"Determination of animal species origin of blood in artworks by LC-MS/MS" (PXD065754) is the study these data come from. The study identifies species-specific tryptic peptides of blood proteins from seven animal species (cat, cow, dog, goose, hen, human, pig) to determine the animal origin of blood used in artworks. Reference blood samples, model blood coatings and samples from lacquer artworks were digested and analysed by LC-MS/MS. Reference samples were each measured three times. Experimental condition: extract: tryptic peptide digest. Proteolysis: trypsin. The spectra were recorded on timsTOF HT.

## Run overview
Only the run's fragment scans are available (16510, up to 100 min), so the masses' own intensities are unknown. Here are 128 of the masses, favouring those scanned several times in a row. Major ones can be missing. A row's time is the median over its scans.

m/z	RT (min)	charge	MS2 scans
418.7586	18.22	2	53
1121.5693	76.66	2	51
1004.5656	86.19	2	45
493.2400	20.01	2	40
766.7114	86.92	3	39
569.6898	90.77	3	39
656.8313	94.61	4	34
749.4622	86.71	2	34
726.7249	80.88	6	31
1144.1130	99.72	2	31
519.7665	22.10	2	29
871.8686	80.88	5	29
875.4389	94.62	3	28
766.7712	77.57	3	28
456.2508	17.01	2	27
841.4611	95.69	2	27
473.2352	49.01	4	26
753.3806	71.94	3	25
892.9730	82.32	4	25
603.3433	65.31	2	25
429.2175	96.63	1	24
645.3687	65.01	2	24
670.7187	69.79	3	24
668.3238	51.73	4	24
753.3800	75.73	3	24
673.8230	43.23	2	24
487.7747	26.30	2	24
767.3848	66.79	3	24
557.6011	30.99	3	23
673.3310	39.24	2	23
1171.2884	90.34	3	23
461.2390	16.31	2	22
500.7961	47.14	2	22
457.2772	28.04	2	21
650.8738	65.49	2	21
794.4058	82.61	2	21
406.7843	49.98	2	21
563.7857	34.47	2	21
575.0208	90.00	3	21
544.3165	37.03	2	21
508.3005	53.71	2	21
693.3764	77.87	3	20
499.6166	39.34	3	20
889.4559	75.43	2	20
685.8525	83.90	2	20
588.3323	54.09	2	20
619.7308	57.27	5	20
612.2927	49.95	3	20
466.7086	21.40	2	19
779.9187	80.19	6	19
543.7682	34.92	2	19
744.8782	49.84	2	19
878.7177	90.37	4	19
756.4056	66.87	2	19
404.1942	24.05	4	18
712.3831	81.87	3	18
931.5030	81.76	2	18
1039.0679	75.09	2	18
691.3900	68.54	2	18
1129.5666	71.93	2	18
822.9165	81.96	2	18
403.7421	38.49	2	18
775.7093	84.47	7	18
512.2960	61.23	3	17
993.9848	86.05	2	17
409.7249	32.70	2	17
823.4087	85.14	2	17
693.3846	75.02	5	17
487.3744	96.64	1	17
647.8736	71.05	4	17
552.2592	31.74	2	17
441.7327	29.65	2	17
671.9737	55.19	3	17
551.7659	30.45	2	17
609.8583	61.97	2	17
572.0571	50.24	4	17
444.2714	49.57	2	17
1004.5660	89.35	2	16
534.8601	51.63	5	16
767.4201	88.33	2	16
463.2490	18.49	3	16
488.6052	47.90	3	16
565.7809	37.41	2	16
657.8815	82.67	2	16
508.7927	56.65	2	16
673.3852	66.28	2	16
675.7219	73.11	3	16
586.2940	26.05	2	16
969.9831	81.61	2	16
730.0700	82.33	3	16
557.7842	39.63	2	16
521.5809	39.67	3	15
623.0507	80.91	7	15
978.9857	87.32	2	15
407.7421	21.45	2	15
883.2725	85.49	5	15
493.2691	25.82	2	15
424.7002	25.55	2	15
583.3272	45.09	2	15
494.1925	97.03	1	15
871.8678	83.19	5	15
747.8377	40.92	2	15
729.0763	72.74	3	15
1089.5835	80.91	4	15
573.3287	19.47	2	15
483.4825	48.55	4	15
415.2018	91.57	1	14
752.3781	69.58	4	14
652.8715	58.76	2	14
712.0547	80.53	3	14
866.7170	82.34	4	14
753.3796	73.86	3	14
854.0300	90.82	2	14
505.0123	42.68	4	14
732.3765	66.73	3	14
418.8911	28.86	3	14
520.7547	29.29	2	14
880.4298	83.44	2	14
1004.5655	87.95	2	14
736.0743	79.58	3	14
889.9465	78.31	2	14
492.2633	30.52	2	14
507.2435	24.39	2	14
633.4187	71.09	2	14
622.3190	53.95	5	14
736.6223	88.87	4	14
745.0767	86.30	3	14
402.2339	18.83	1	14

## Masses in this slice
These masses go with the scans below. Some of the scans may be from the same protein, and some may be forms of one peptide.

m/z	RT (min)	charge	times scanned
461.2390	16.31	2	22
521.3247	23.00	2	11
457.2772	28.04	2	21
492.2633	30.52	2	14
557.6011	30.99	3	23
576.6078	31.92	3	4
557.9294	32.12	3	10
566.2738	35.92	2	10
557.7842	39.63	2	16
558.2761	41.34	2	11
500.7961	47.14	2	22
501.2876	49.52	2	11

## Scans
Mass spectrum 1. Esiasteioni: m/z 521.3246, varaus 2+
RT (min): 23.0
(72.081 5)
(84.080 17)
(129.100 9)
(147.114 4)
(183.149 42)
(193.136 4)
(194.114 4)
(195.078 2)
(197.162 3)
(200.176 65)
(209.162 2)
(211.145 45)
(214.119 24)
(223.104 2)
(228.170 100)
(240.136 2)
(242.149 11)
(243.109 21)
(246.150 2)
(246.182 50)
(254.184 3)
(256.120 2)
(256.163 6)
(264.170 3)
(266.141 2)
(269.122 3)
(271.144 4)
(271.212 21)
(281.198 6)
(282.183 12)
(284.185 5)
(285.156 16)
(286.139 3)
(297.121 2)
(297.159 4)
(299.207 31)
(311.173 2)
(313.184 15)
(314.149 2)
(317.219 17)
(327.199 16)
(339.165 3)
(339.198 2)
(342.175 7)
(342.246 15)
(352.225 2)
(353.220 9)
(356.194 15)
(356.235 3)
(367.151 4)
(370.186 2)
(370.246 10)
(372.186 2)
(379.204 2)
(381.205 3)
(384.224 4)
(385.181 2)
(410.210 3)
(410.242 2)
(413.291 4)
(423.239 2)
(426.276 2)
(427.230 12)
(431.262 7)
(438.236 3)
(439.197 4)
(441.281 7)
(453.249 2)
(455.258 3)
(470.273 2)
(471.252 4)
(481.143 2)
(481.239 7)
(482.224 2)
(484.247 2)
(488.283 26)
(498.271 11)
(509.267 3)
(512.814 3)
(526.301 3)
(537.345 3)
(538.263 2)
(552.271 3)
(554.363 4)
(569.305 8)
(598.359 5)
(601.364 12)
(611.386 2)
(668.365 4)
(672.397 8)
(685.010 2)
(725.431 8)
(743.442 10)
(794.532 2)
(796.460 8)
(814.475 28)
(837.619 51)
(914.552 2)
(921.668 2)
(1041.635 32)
Possible sequences:
#1 KVAAALGNAVK - very strong, 99%
Interpreted peaks: 72.081 = imm. V, 84.080 = imm. K-NH3, 147.114 = y1, 200.176 = a2, 211.145 = b2-NH3, 214.119 = internal AAA, 228.170 = b2, 242.149 = internal VAA, 243.109 = internal GNA, 246.182 = y2, 256.163 = internal AAL, 271.212 = a3, 281.198 = b3-H2O, 282.183 = b3-NH3, 285.156 = internal LGN, 299.207 = b3, 313.184 = internal VAAA, 317.219 = y3, 342.175 = internal GNAV, 353.220 = b4-NH3, 356.194 = internal ALGN, 370.246 = b4, 431.262 = y4, 441.281 = b5, 471.252 = y5-NH3, 488.283 = y5, 512.814 = parent-NH3++, 537.345 = b6-NH3, 554.363 = b6, 601.364 = y6, 611.386 = b7, 672.397 = y7, 725.431 = b8, 743.442 = y8, 796.460 = b9, 814.475 = y9, 1041.635 = parent

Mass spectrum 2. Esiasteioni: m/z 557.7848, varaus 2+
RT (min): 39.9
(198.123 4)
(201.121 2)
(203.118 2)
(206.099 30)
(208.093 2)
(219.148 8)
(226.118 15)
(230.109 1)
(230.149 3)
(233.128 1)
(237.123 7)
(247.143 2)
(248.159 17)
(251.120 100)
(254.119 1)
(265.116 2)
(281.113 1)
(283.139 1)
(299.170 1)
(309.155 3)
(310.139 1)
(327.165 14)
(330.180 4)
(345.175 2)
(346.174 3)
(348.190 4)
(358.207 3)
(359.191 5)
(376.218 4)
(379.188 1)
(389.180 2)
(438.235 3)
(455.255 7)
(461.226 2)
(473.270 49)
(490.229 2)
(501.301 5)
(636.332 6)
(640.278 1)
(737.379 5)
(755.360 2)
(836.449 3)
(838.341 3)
Possible sequences:
#1 MFVTYPQTK - very strong, 99%
Interpreted peaks: 198.123 = internal PQ-CO, 201.121 = internal VT, 219.148 = internal FV-CO, 226.118 = internal PQ, 230.149 = y2-H2O, 237.123 = internal TY-CO, 247.143 = internal FV, 248.159 = y2, 251.120 = a2, 265.116 = internal TY, 309.155 = internal PQT-H2O, 327.165 = internal PQT, 330.180 = internal FVT-H2O, 348.190 = internal FVT, 358.207 = y3-H2O, 359.191 = y3-NH3, 376.218 = y3, 389.180 = internal YPQ, 455.255 = y4-H2O, 473.270 = y4, 490.229 = internal TYPQ, 636.332 = y5, 737.379 = y6, 836.449 = y7

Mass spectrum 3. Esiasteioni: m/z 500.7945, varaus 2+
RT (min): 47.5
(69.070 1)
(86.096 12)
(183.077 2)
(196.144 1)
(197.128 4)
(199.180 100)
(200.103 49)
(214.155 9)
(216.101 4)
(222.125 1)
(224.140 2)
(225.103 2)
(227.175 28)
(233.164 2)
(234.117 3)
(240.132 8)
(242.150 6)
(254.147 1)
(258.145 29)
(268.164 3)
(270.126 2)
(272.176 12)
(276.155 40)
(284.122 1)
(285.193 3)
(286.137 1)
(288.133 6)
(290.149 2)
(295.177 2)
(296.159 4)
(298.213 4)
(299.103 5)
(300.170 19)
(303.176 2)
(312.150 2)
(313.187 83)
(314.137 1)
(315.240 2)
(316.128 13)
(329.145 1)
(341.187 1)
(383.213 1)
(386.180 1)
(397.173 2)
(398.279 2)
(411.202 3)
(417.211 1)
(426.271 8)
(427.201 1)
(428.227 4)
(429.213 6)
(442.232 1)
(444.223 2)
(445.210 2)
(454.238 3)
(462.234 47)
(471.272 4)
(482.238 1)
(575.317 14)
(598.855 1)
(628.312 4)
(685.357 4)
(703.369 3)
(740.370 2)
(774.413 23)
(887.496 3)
Possible sequences:
#1 IIAQLWEK - very strong, 99%
Interpreted peaks: 86.096 = imm. L/I, 199.180 = a2, 200.103 = internal AQ, 214.155 = internal QL-CO, 227.175 = b2, 242.150 = internal QL, 258.145 = y2-H2O, 272.176 = internal LW-CO, 276.155 = y2, 288.133 = internal WE-CO, 298.213 = b3, 300.170 = internal LW, 313.187 = internal IAQ, 316.128 = internal WE, 411.202 = internal LWE-H2O, 426.271 = b4, 428.227 = internal QLW, 429.213 = internal LWE, 444.223 = y3-H2O, 445.210 = y3-NH3, 462.234 = y3, 575.317 = y4, 703.369 = y5, 774.413 = y6, 887.496 = y7

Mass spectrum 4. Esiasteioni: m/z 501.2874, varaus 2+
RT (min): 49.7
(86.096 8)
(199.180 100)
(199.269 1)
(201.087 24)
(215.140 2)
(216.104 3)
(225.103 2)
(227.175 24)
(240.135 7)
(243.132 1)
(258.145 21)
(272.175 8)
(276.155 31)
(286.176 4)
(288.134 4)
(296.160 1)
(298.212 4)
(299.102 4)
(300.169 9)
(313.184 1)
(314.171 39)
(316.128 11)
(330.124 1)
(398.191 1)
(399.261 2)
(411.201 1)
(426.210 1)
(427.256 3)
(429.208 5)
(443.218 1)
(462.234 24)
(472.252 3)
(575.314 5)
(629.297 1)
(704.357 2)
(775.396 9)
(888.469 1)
Compared with scan 3, this peptide measures about 0.99 Da heavier. Shared peaks include scan 3's b2, b3, y2, y3 and y4. Shifted by that mass: that scan's b4 to 427.256, y5 to 704.357, y6 to 775.396, y7 to 888.469.
Possible sequences:
#1 IIAQ(deam)LWEK - very strong, 99%
Interpreted peaks: 86.096 = imm. L/I, 199.180 = a2, 201.087 = internal AQ(deam), 215.140 = internal Q(deam)L-CO, 227.175 = b2, 243.132 = internal Q(deam)L, 258.145 = y2-H2O, 272.175 = internal LW-CO, 276.155 = y2, 288.134 = internal WE-CO, 298.212 = b3, 300.169 = internal LW, 314.171 = internal IAQ(deam), 316.128 = internal WE, 399.261 = a4, 427.256 = b4, 462.234 = y3, 575.314 = y4, 704.357 = y5, 775.396 = y6, 888.469 = y7

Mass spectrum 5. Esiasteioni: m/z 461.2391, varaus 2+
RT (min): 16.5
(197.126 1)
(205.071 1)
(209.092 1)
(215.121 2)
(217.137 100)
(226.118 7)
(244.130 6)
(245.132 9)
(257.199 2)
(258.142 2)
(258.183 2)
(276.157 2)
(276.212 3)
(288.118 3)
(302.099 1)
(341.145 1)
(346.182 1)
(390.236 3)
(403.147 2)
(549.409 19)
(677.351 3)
Possible sequences:
#1 MLTADDKK - strong, 85%
#2 anything else - very weak, 15%
Interpreted peaks: 217.137 = a2, 244.130 = y4-H2O++, 245.132 = b2, 257.199 = y2-H2O, 258.183 = y2-NH3, 288.118 = internal TAD, 302.099 = internal ADD, 346.182 = b3, 390.236 = y3, 403.147 = internal TADD, 677.351 = y6

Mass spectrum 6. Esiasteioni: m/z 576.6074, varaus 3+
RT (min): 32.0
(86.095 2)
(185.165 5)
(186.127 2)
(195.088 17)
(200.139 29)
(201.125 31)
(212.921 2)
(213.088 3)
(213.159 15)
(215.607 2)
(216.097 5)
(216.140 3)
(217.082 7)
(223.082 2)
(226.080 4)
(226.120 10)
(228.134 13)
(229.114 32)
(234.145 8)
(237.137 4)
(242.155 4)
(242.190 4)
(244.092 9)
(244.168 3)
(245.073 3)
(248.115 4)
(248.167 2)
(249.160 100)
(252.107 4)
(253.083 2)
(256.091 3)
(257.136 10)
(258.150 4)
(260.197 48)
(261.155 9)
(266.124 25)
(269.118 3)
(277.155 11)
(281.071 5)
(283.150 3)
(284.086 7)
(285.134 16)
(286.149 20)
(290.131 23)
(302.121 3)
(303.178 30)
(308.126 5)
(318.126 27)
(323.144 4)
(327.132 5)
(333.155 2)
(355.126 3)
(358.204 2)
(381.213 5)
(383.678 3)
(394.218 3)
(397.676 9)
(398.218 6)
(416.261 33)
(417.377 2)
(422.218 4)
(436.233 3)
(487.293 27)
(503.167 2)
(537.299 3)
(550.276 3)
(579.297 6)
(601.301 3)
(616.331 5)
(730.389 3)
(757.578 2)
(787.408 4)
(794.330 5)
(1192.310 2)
Possible sequences:
#1 (cam)-VAGHQDEFGNEALQR - moderate, 65%
#2 anything else - very weak, 35%
Interpreted peaks: 86.095 = imm. L/I, 200.139 = a2, 228.134 = b2, 266.124 = internal AGH, 286.149 = y2-NH3, 303.178 = y2, 333.155 = b6++, 394.218 = a4, 397.676 = b7++, 416.261 = y3, 422.218 = b4, 487.293 = y4, 550.276 = b5, 616.331 = y5, 730.389 = y6, 787.408 = y7, 794.330 = b7

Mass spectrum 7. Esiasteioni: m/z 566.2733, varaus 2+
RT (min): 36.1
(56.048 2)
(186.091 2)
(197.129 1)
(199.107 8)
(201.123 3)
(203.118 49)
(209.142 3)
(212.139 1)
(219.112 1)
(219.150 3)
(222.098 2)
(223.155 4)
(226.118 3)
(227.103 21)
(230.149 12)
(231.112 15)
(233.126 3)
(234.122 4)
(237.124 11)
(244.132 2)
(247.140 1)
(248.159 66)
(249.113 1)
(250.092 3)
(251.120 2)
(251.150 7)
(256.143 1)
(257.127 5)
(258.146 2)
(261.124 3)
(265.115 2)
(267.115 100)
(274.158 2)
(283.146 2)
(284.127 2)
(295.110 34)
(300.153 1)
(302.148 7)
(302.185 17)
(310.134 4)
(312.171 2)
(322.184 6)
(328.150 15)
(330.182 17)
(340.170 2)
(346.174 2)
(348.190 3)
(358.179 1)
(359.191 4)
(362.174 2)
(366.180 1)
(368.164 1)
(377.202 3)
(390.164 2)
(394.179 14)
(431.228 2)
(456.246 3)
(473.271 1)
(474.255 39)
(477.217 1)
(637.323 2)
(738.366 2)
Possible sequences:
#1 M(ox)FVTYPQ(deam)TK - strong, 95%
Interpreted peaks: 199.107 = internal PQ(deam)-CO, 201.123 = internal VT, 227.103 = internal PQ(deam), 230.149 = y2-H2O, 231.112 = b2-CH4SO, 233.126 = internal YP-CO, 248.159 = y2, 261.124 = internal YP, 267.115 = a2, 295.110 = b2, 328.150 = internal PQ(deam)T, 330.182 = b3-CH4SO, 348.190 = internal FVT, 359.191 = y3-H2O, 366.180 = a3, 377.202 = y3, 390.164 = internal YPQ(deam), 394.179 = b3, 431.228 = b4-CH4SO, 456.246 = y4-H2O, 474.255 = y4, 477.217 = b4-H2O, 637.323 = y5, 738.366 = y6

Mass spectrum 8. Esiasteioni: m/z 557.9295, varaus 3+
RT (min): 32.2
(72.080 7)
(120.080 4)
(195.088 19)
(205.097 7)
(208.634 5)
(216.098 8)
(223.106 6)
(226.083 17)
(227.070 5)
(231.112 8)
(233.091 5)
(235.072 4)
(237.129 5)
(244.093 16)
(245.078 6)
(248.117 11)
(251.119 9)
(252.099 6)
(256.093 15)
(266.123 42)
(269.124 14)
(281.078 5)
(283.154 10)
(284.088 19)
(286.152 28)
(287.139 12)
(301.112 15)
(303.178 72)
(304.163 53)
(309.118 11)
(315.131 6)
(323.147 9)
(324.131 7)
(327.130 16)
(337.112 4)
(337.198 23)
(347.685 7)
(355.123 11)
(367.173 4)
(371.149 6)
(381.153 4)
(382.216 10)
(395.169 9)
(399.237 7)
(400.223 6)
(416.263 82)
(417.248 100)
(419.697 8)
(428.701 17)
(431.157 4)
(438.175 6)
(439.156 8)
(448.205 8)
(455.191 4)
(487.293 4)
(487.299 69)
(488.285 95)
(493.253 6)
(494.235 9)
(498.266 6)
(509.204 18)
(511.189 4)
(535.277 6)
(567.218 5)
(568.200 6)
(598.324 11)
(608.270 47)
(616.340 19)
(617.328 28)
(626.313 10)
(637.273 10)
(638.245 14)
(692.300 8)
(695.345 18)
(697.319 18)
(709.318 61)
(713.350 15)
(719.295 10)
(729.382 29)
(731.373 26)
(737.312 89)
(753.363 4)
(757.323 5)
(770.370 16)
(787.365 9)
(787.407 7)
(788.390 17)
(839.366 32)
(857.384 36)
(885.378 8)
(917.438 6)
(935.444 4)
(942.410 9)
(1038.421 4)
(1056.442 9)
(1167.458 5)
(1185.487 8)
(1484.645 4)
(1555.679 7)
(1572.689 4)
Possible sequences:
#1 VAGHQDEFGN(deam)EALQR - very strong, 98%
Interpreted peaks: 72.080 = imm. V, 120.080 = imm. F, 208.634 = y3++, 266.123 = internal AGH, 286.152 = y2-NH3, 303.178 = y2, 323.147 = internal GHQ, 381.153 = internal HQD, 399.237 = y3-NH3, 416.263 = y3, 438.175 = internal GHQD, 487.299 = y4, 493.253 = b5, 598.324 = y5-H2O, 608.270 = b6, 616.340 = y5, 713.350 = y6-H2O, 731.373 = y6, 737.312 = b7, 770.370 = y7-H2O, 788.390 = y7, 917.438 = y8-H2O, 935.444 = y8, 1038.421 = b10-H2O, 1056.442 = b10, 1167.458 = b11-H2O, 1185.487 = b11, 1484.645 = y13-NH3, 1555.679 = y14-NH3, 1572.689 = y14

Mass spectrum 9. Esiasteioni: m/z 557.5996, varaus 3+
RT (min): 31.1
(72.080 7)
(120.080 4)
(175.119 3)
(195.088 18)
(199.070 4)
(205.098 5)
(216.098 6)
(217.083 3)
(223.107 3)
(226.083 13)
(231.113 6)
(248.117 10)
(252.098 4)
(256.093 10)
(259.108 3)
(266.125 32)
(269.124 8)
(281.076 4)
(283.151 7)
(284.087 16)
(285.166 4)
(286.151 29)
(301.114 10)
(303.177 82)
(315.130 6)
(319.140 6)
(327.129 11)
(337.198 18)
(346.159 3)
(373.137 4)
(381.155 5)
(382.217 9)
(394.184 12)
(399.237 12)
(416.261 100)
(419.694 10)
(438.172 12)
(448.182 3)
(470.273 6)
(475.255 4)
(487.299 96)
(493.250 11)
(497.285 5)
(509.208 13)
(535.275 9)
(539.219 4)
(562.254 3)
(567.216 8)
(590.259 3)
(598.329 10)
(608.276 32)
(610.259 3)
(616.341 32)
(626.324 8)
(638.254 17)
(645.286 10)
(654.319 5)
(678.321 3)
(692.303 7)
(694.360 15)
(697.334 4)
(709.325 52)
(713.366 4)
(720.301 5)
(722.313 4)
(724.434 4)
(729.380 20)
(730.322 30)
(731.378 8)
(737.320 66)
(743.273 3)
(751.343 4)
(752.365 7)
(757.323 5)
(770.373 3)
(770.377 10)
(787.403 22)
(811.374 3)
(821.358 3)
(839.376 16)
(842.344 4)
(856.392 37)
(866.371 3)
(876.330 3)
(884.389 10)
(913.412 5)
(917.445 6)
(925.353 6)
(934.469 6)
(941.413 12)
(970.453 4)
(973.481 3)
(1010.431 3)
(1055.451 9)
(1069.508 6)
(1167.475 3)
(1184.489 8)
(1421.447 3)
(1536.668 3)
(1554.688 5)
Against scan 8, the neutral mass is about 0.99 Da lighter. Shared peaks include that scan's b5, b6, b7, y2, y3, y4 and y5. Shifted by that mass: that scan's b10 to 1055.451, b11 to 1184.489, y7 to 787.403, y8 to 934.469.
Possible sequences:
#1 VAGHQDEFGNEALQR - very strong, 99%
Interpreted peaks: 72.080 = imm. V, 120.080 = imm. F, 175.119 = y1, 195.088 = internal GH, 205.098 = internal FG, 266.125 = internal HQ, 285.166 = y2-H2O, 286.151 = y2-NH3, 301.114 = internal GNE, 303.177 = y2, 315.130 = internal NEA, 319.140 = internal FGN, 373.137 = internal QDE, 394.184 = internal AGHQ, 399.237 = y3-NH3, 416.261 = y3, 438.172 = internal GHQD, 448.182 = internal EFGN, 470.273 = y4-NH3, 487.299 = y4, 493.250 = b5, 598.329 = y5-H2O, 608.276 = b6, 616.341 = y5, 645.286 = y11-NH3++, 709.325 = a7, 720.301 = b7-NH3, 737.320 = b7, 770.377 = y7-NH3, 787.403 = y7, 856.392 = a8, 866.371 = b8-H2O, 884.389 = b8, 913.412 = a9, 917.445 = y8-NH3, 934.469 = y8, 941.413 = b9, 1055.451 = b10, 1167.475 = b11-NH3, 1184.489 = b11, 1554.688 = y14-NH3

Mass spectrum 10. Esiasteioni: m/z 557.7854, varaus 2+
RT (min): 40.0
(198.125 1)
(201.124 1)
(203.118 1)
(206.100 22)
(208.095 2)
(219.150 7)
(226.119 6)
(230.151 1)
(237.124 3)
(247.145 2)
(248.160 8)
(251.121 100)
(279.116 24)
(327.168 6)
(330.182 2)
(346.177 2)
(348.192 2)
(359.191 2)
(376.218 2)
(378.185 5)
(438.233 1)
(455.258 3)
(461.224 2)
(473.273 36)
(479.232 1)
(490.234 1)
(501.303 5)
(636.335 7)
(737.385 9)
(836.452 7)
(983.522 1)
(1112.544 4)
Same precursor as scan 2 and at about the same time. The peaks in common include that scan's y2, y3, y4, y5, y6 and y7.
Possible sequences:
#1 MFVTYPQTK - very strong, 99%
Interpreted peaks: 198.125 = internal PQ-CO, 201.124 = internal VT, 219.150 = internal FV-CO, 226.119 = internal PQ, 230.151 = y2-H2O, 247.145 = internal FV, 248.160 = y2, 251.121 = a2, 279.116 = b2, 327.168 = internal PQT, 330.182 = internal FVT-H2O, 348.192 = internal FVT, 359.191 = y3-NH3, 376.218 = y3, 378.185 = b3, 455.258 = y4-H2O, 461.224 = b4-H2O, 473.273 = y4, 479.232 = b4, 490.234 = internal TYPQ, 636.335 = y5, 737.385 = y6, 836.452 = y7, 983.522 = y8

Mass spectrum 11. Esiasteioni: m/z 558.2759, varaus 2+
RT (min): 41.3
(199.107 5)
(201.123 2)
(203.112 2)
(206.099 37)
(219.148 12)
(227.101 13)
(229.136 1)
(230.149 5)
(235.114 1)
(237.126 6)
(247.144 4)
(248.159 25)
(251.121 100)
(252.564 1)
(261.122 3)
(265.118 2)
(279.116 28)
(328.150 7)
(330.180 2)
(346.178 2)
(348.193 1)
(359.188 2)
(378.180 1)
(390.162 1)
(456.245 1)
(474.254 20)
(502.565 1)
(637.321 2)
Relative to scan 10, the neutral mass is about 0.98 Da heavier. Recurring here: scan 10's b2, b3 and y2. Moved by the same mass: scan 10's y4 to 474.254, y5 to 637.321.
Possible sequences:
#1 MFVTYPQ(deam)TK - strong, 95%
Interpreted peaks: 199.107 = internal PQ(deam)-CO, 201.123 = internal VT, 219.148 = internal FV-CO, 227.101 = internal PQ(deam), 230.149 = y2-H2O, 247.144 = internal FV, 248.159 = y2, 251.121 = a2, 261.122 = internal YP, 265.118 = internal TY, 279.116 = b2, 328.150 = internal PQ(deam)T, 330.180 = internal FVT-H2O, 348.193 = internal FVT, 359.188 = y3-H2O, 378.180 = b3, 390.162 = internal YPQ(deam), 456.245 = y4-H2O, 474.254 = y4, 637.321 = y5

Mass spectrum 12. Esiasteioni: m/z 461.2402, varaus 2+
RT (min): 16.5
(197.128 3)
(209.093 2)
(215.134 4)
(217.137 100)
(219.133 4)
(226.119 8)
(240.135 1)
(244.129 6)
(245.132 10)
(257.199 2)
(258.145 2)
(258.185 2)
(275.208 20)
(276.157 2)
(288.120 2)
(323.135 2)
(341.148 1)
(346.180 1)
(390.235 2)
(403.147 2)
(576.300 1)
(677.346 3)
The same precursor as scan 5 and at about the same time. Recurring here: scan 5's b2, b3, y3 and y6.
Possible sequences:
#1 MLTADDKK - very strong, 98%
Interpreted peaks: 217.137 = a2, 244.129 = y4-H2O++, 245.132 = b2, 257.199 = y2-H2O, 275.208 = y2, 288.120 = internal TAD, 346.180 = b3, 390.235 = y3, 403.147 = internal TADD, 576.300 = y5, 677.346 = y6

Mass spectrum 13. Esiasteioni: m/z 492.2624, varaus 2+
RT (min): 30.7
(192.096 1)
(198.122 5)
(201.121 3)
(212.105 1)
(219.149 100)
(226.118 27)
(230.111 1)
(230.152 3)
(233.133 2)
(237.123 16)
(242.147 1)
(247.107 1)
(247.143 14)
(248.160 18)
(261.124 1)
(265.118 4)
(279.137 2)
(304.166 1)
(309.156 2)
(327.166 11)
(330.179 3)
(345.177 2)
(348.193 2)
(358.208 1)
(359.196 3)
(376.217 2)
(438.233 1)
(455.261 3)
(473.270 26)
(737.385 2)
Compared with scan 2, the neutral mass is about 131.04 Da lighter. Recurring here: that scan's y2, y3, y4 and y6.
Possible sequences:
#1 FVTYPQTK - very strong, 98%
Interpreted peaks: 198.122 = internal PQ-CO, 201.121 = internal VT, 219.149 = a2, 226.118 = internal PQ, 230.111 = internal QT, 230.152 = y2-H2O, 237.123 = internal TY-CO, 247.107 = internal TY-H2O, 247.143 = b2, 248.160 = y2, 261.124 = internal YP, 265.118 = internal TY, 309.156 = internal PQT-H2O, 327.166 = internal PQT, 330.179 = b3-H2O, 348.193 = b3, 358.208 = y3-H2O, 359.196 = y3-NH3, 376.217 = y3, 455.261 = y4-H2O, 473.270 = y4, 737.385 = y6

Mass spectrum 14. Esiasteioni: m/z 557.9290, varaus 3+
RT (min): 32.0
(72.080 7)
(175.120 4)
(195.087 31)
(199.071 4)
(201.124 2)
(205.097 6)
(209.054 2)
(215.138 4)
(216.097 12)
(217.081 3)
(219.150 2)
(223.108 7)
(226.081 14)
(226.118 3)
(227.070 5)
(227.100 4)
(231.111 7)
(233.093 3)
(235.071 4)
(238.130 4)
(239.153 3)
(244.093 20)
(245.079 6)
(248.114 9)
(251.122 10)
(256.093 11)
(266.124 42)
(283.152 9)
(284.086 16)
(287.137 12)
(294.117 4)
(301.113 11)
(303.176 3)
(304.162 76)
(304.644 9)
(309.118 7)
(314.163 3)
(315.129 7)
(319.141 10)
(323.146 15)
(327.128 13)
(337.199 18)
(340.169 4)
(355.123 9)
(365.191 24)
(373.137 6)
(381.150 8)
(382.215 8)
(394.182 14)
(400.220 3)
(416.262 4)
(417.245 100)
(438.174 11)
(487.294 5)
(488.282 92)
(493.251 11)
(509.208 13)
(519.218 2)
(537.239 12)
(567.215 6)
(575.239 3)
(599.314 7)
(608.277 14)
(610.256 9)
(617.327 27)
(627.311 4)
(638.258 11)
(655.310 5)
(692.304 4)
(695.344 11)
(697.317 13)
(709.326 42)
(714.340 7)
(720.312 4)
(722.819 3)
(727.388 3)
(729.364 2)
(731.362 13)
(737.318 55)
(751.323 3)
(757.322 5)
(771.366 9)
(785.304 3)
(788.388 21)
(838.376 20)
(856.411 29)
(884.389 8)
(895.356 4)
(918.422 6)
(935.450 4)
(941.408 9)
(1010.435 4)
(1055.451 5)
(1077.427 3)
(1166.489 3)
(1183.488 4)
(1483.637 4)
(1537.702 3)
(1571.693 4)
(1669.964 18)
Same precursor as scan 8 and at about the same time. A modification may sit on another residue here, which would move the fragments between the two sites. Shared peaks include scan 8's b5, b6, b7, y6, y7 and y8.
Possible sequences:
#1 VAGHQDEFGNEALQ(deam)R - very strong, 98%
Interpreted peaks: 72.080 = imm. V, 175.120 = y1, 195.087 = internal GH, 205.097 = internal FG, 216.097 = internal QD-CO, 217.081 = internal DE-CO, 238.130 = internal HQ-CO, 244.093 = internal QD, 245.079 = internal DE, 266.124 = internal HQ, 287.137 = y2-NH3, 301.113 = internal GNE, 304.162 = y2, 304.644 = b6++, 315.129 = internal NEA, 319.141 = internal FGN, 323.146 = internal GHQ, 337.199 = a4, 355.123 = internal QDE-H2O, 365.191 = b4, 373.137 = internal QDE, 381.150 = internal HQD, 394.182 = internal AGHQ, 400.220 = y3-NH3, 417.245 = y3, 438.174 = internal GHQD, 488.282 = y4, 493.251 = b5, 519.218 = b10-H2O++, 599.314 = y5-H2O, 608.277 = b6, 617.327 = y5, 709.326 = a7, 714.340 = y6-NH3, 722.819 = y12++, 731.362 = y6, 737.318 = b7, 771.366 = y7-NH3, 788.388 = y7, 884.389 = b8, 918.422 = y8-NH3, 935.450 = y8, 941.408 = b9, 1055.451 = b10, 1166.489 = b11-H2O, 1483.637 = y13-H2O

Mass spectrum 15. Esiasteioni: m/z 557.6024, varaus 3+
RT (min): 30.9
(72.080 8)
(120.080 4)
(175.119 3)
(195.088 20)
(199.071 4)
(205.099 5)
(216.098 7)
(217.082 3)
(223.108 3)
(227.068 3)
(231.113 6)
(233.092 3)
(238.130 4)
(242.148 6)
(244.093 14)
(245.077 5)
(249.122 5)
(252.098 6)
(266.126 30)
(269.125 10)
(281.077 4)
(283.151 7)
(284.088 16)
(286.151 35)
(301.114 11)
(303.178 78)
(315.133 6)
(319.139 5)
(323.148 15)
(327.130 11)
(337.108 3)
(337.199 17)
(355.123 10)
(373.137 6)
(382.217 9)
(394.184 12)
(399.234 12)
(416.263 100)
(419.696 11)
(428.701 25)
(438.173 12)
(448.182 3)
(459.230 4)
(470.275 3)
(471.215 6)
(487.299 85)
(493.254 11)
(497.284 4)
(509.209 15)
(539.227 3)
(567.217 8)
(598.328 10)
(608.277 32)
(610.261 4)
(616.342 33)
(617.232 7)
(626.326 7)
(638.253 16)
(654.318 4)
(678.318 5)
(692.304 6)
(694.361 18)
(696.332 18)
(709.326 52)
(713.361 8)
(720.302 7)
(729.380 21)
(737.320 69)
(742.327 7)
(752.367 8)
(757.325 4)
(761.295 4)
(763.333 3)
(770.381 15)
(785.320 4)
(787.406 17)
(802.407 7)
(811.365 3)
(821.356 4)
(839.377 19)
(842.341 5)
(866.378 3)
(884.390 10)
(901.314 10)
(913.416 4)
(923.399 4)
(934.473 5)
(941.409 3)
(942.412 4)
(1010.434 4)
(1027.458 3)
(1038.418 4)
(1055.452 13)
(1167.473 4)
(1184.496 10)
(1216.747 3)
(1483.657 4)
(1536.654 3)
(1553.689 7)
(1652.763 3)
Same precursor as scan 9 and at about the same time. Recurring here: that scan's b11, y1, y2, y3, y4, y5, y7 and y8.
Possible sequences:
#1 VAGHQDEFGNEALQR - very strong, 99%
Interpreted peaks: 72.080 = imm. V, 120.080 = imm. F, 175.119 = y1, 195.088 = internal GH, 205.099 = internal FG, 216.098 = internal QD-CO, 217.082 = internal DE-CO, 227.068 = internal DE-H2O, 238.130 = internal HQ-CO, 242.148 = internal LQ, 244.093 = internal QD, 245.077 = internal DE, 266.126 = internal HQ, 286.151 = y2-NH3, 301.114 = internal GNE, 303.178 = y2, 319.139 = internal FGN, 323.148 = internal GHQ, 355.123 = internal QDE-H2O, 373.137 = internal QDE, 394.184 = internal AGHQ, 399.234 = y3-NH3, 416.263 = y3, 438.173 = internal GHQD, 448.182 = internal EFGN, 459.230 = y8-NH3++, 470.275 = y4-NH3, 471.215 = b9++, 487.299 = y4, 493.254 = b5, 598.328 = y5-H2O, 608.277 = b6, 616.342 = y5, 709.326 = a7, 713.361 = y6-NH3, 720.302 = b7-NH3, 737.320 = b7, 742.327 = y13-NH3++, 770.381 = y7-NH3, 787.406 = y7, 866.378 = b8-H2O, 884.390 = b8, 913.416 = a9, 923.399 = b9-H2O, 934.473 = y8, 941.409 = b9, 942.412 = b9 M+1, 1027.458 = a10, 1038.418 = b10-NH3, 1055.452 = b10, 1167.473 = b11-NH3, 1184.496 = b11, 1483.657 = y13-NH3

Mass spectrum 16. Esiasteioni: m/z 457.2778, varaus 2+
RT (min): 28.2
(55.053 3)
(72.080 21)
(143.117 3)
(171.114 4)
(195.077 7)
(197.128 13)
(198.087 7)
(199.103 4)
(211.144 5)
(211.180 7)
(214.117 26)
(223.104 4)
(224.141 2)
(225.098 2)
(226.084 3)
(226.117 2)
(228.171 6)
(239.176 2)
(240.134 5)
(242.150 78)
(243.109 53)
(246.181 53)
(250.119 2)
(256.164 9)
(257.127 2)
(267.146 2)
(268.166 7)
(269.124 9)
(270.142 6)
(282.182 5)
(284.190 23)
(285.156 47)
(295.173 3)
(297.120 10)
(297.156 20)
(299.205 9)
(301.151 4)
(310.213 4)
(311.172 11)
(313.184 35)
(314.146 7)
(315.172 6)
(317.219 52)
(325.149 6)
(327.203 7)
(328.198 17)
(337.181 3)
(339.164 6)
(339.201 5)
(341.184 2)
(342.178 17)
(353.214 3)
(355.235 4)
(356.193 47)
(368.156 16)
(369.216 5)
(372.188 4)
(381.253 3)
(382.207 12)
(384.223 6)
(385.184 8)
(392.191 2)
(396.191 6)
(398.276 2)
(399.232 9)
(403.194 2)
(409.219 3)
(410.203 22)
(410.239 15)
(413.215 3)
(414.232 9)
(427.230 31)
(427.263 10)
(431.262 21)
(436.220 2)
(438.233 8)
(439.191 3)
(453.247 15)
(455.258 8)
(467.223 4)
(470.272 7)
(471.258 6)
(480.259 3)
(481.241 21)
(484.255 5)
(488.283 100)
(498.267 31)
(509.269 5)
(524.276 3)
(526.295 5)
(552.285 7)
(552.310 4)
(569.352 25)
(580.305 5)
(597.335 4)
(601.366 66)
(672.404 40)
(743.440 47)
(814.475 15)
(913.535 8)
Relative to scan 1, the neutral mass is about 128.09 Da lighter. Recurring here: that scan's y2, y3, y4, y5, y6, y7, y8 and y9. Moved by the same mass: that scan's b3 to 171.114 (b2 here), b4 to 242.150 (b3 here), b5 to 313.184 (b4 here), b8 to 597.335 (b7 here).
Possible sequences:
#1 VAAALGNAVK - very strong, 99%
Interpreted peaks: 72.080 = imm. V, 143.117 = a2, 171.114 = b2, 214.117 = internal AAA, 224.141 = b3-H2O, 228.171 = y2-H2O, 242.150 = b3, 243.109 = internal GNA, 246.181 = y2, 256.164 = internal AAL, 285.156 = internal LGN, 295.173 = b4-H2O, 299.205 = y3-H2O, 313.184 = b4, 317.219 = y3, 327.203 = internal AAAL, 342.178 = internal GNAV, 356.193 = internal ALGN, 399.232 = y9-NH3++, 414.232 = y4-NH3, 431.262 = y4, 471.258 = y5-NH3, 488.283 = y5, 580.305 = b7-NH3, 597.335 = b7, 601.366 = y6, 672.404 = y7, 743.440 = y8, 814.475 = y9

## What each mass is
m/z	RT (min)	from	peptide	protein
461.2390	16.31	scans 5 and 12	MLTADDKK	a variant or close relative of HBA1
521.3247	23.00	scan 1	KVAAALGNAVK	HBA1 (or a close relative)
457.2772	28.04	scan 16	VAAALGNAVK	HBA1 (or a close relative)
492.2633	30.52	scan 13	FVTYPQTK	HBA1 (or a close relative)
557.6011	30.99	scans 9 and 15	VAGHQDEFGNEALQR	HBA1 (or a close relative)
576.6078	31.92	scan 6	(cam)-VAGHQDEFGNEALQR (uncertain)	HBA1 (or a close relative), if the peptide is right
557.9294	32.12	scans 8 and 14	VAGHQDEFGNEALQ(deam)R	HBA1 (or a close relative)
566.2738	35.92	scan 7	M(ox)FVTYPQ(deam)TK	HBA1 (or a close relative)
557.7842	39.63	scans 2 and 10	MFVTYPQTK	HBA1 (or a close relative)
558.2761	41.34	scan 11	MFVTYPQ(deam)TK	HBA1 (or a close relative)
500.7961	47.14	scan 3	IIAQLWEK	HBA1 (or a close relative)
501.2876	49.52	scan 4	IIAQ(deam)LWEK	HBA1 (or a close relative)

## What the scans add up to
- Scans 1, 2, 3, 4, 5, 7, 8, 9, 10, 11, 12, 13, 14, 15 and 16: 7 peptides of Hemoglobin alpha D subunit (HBA1, A0A1V0ENH0) or of its close relatives. Scan 6 may belong here too.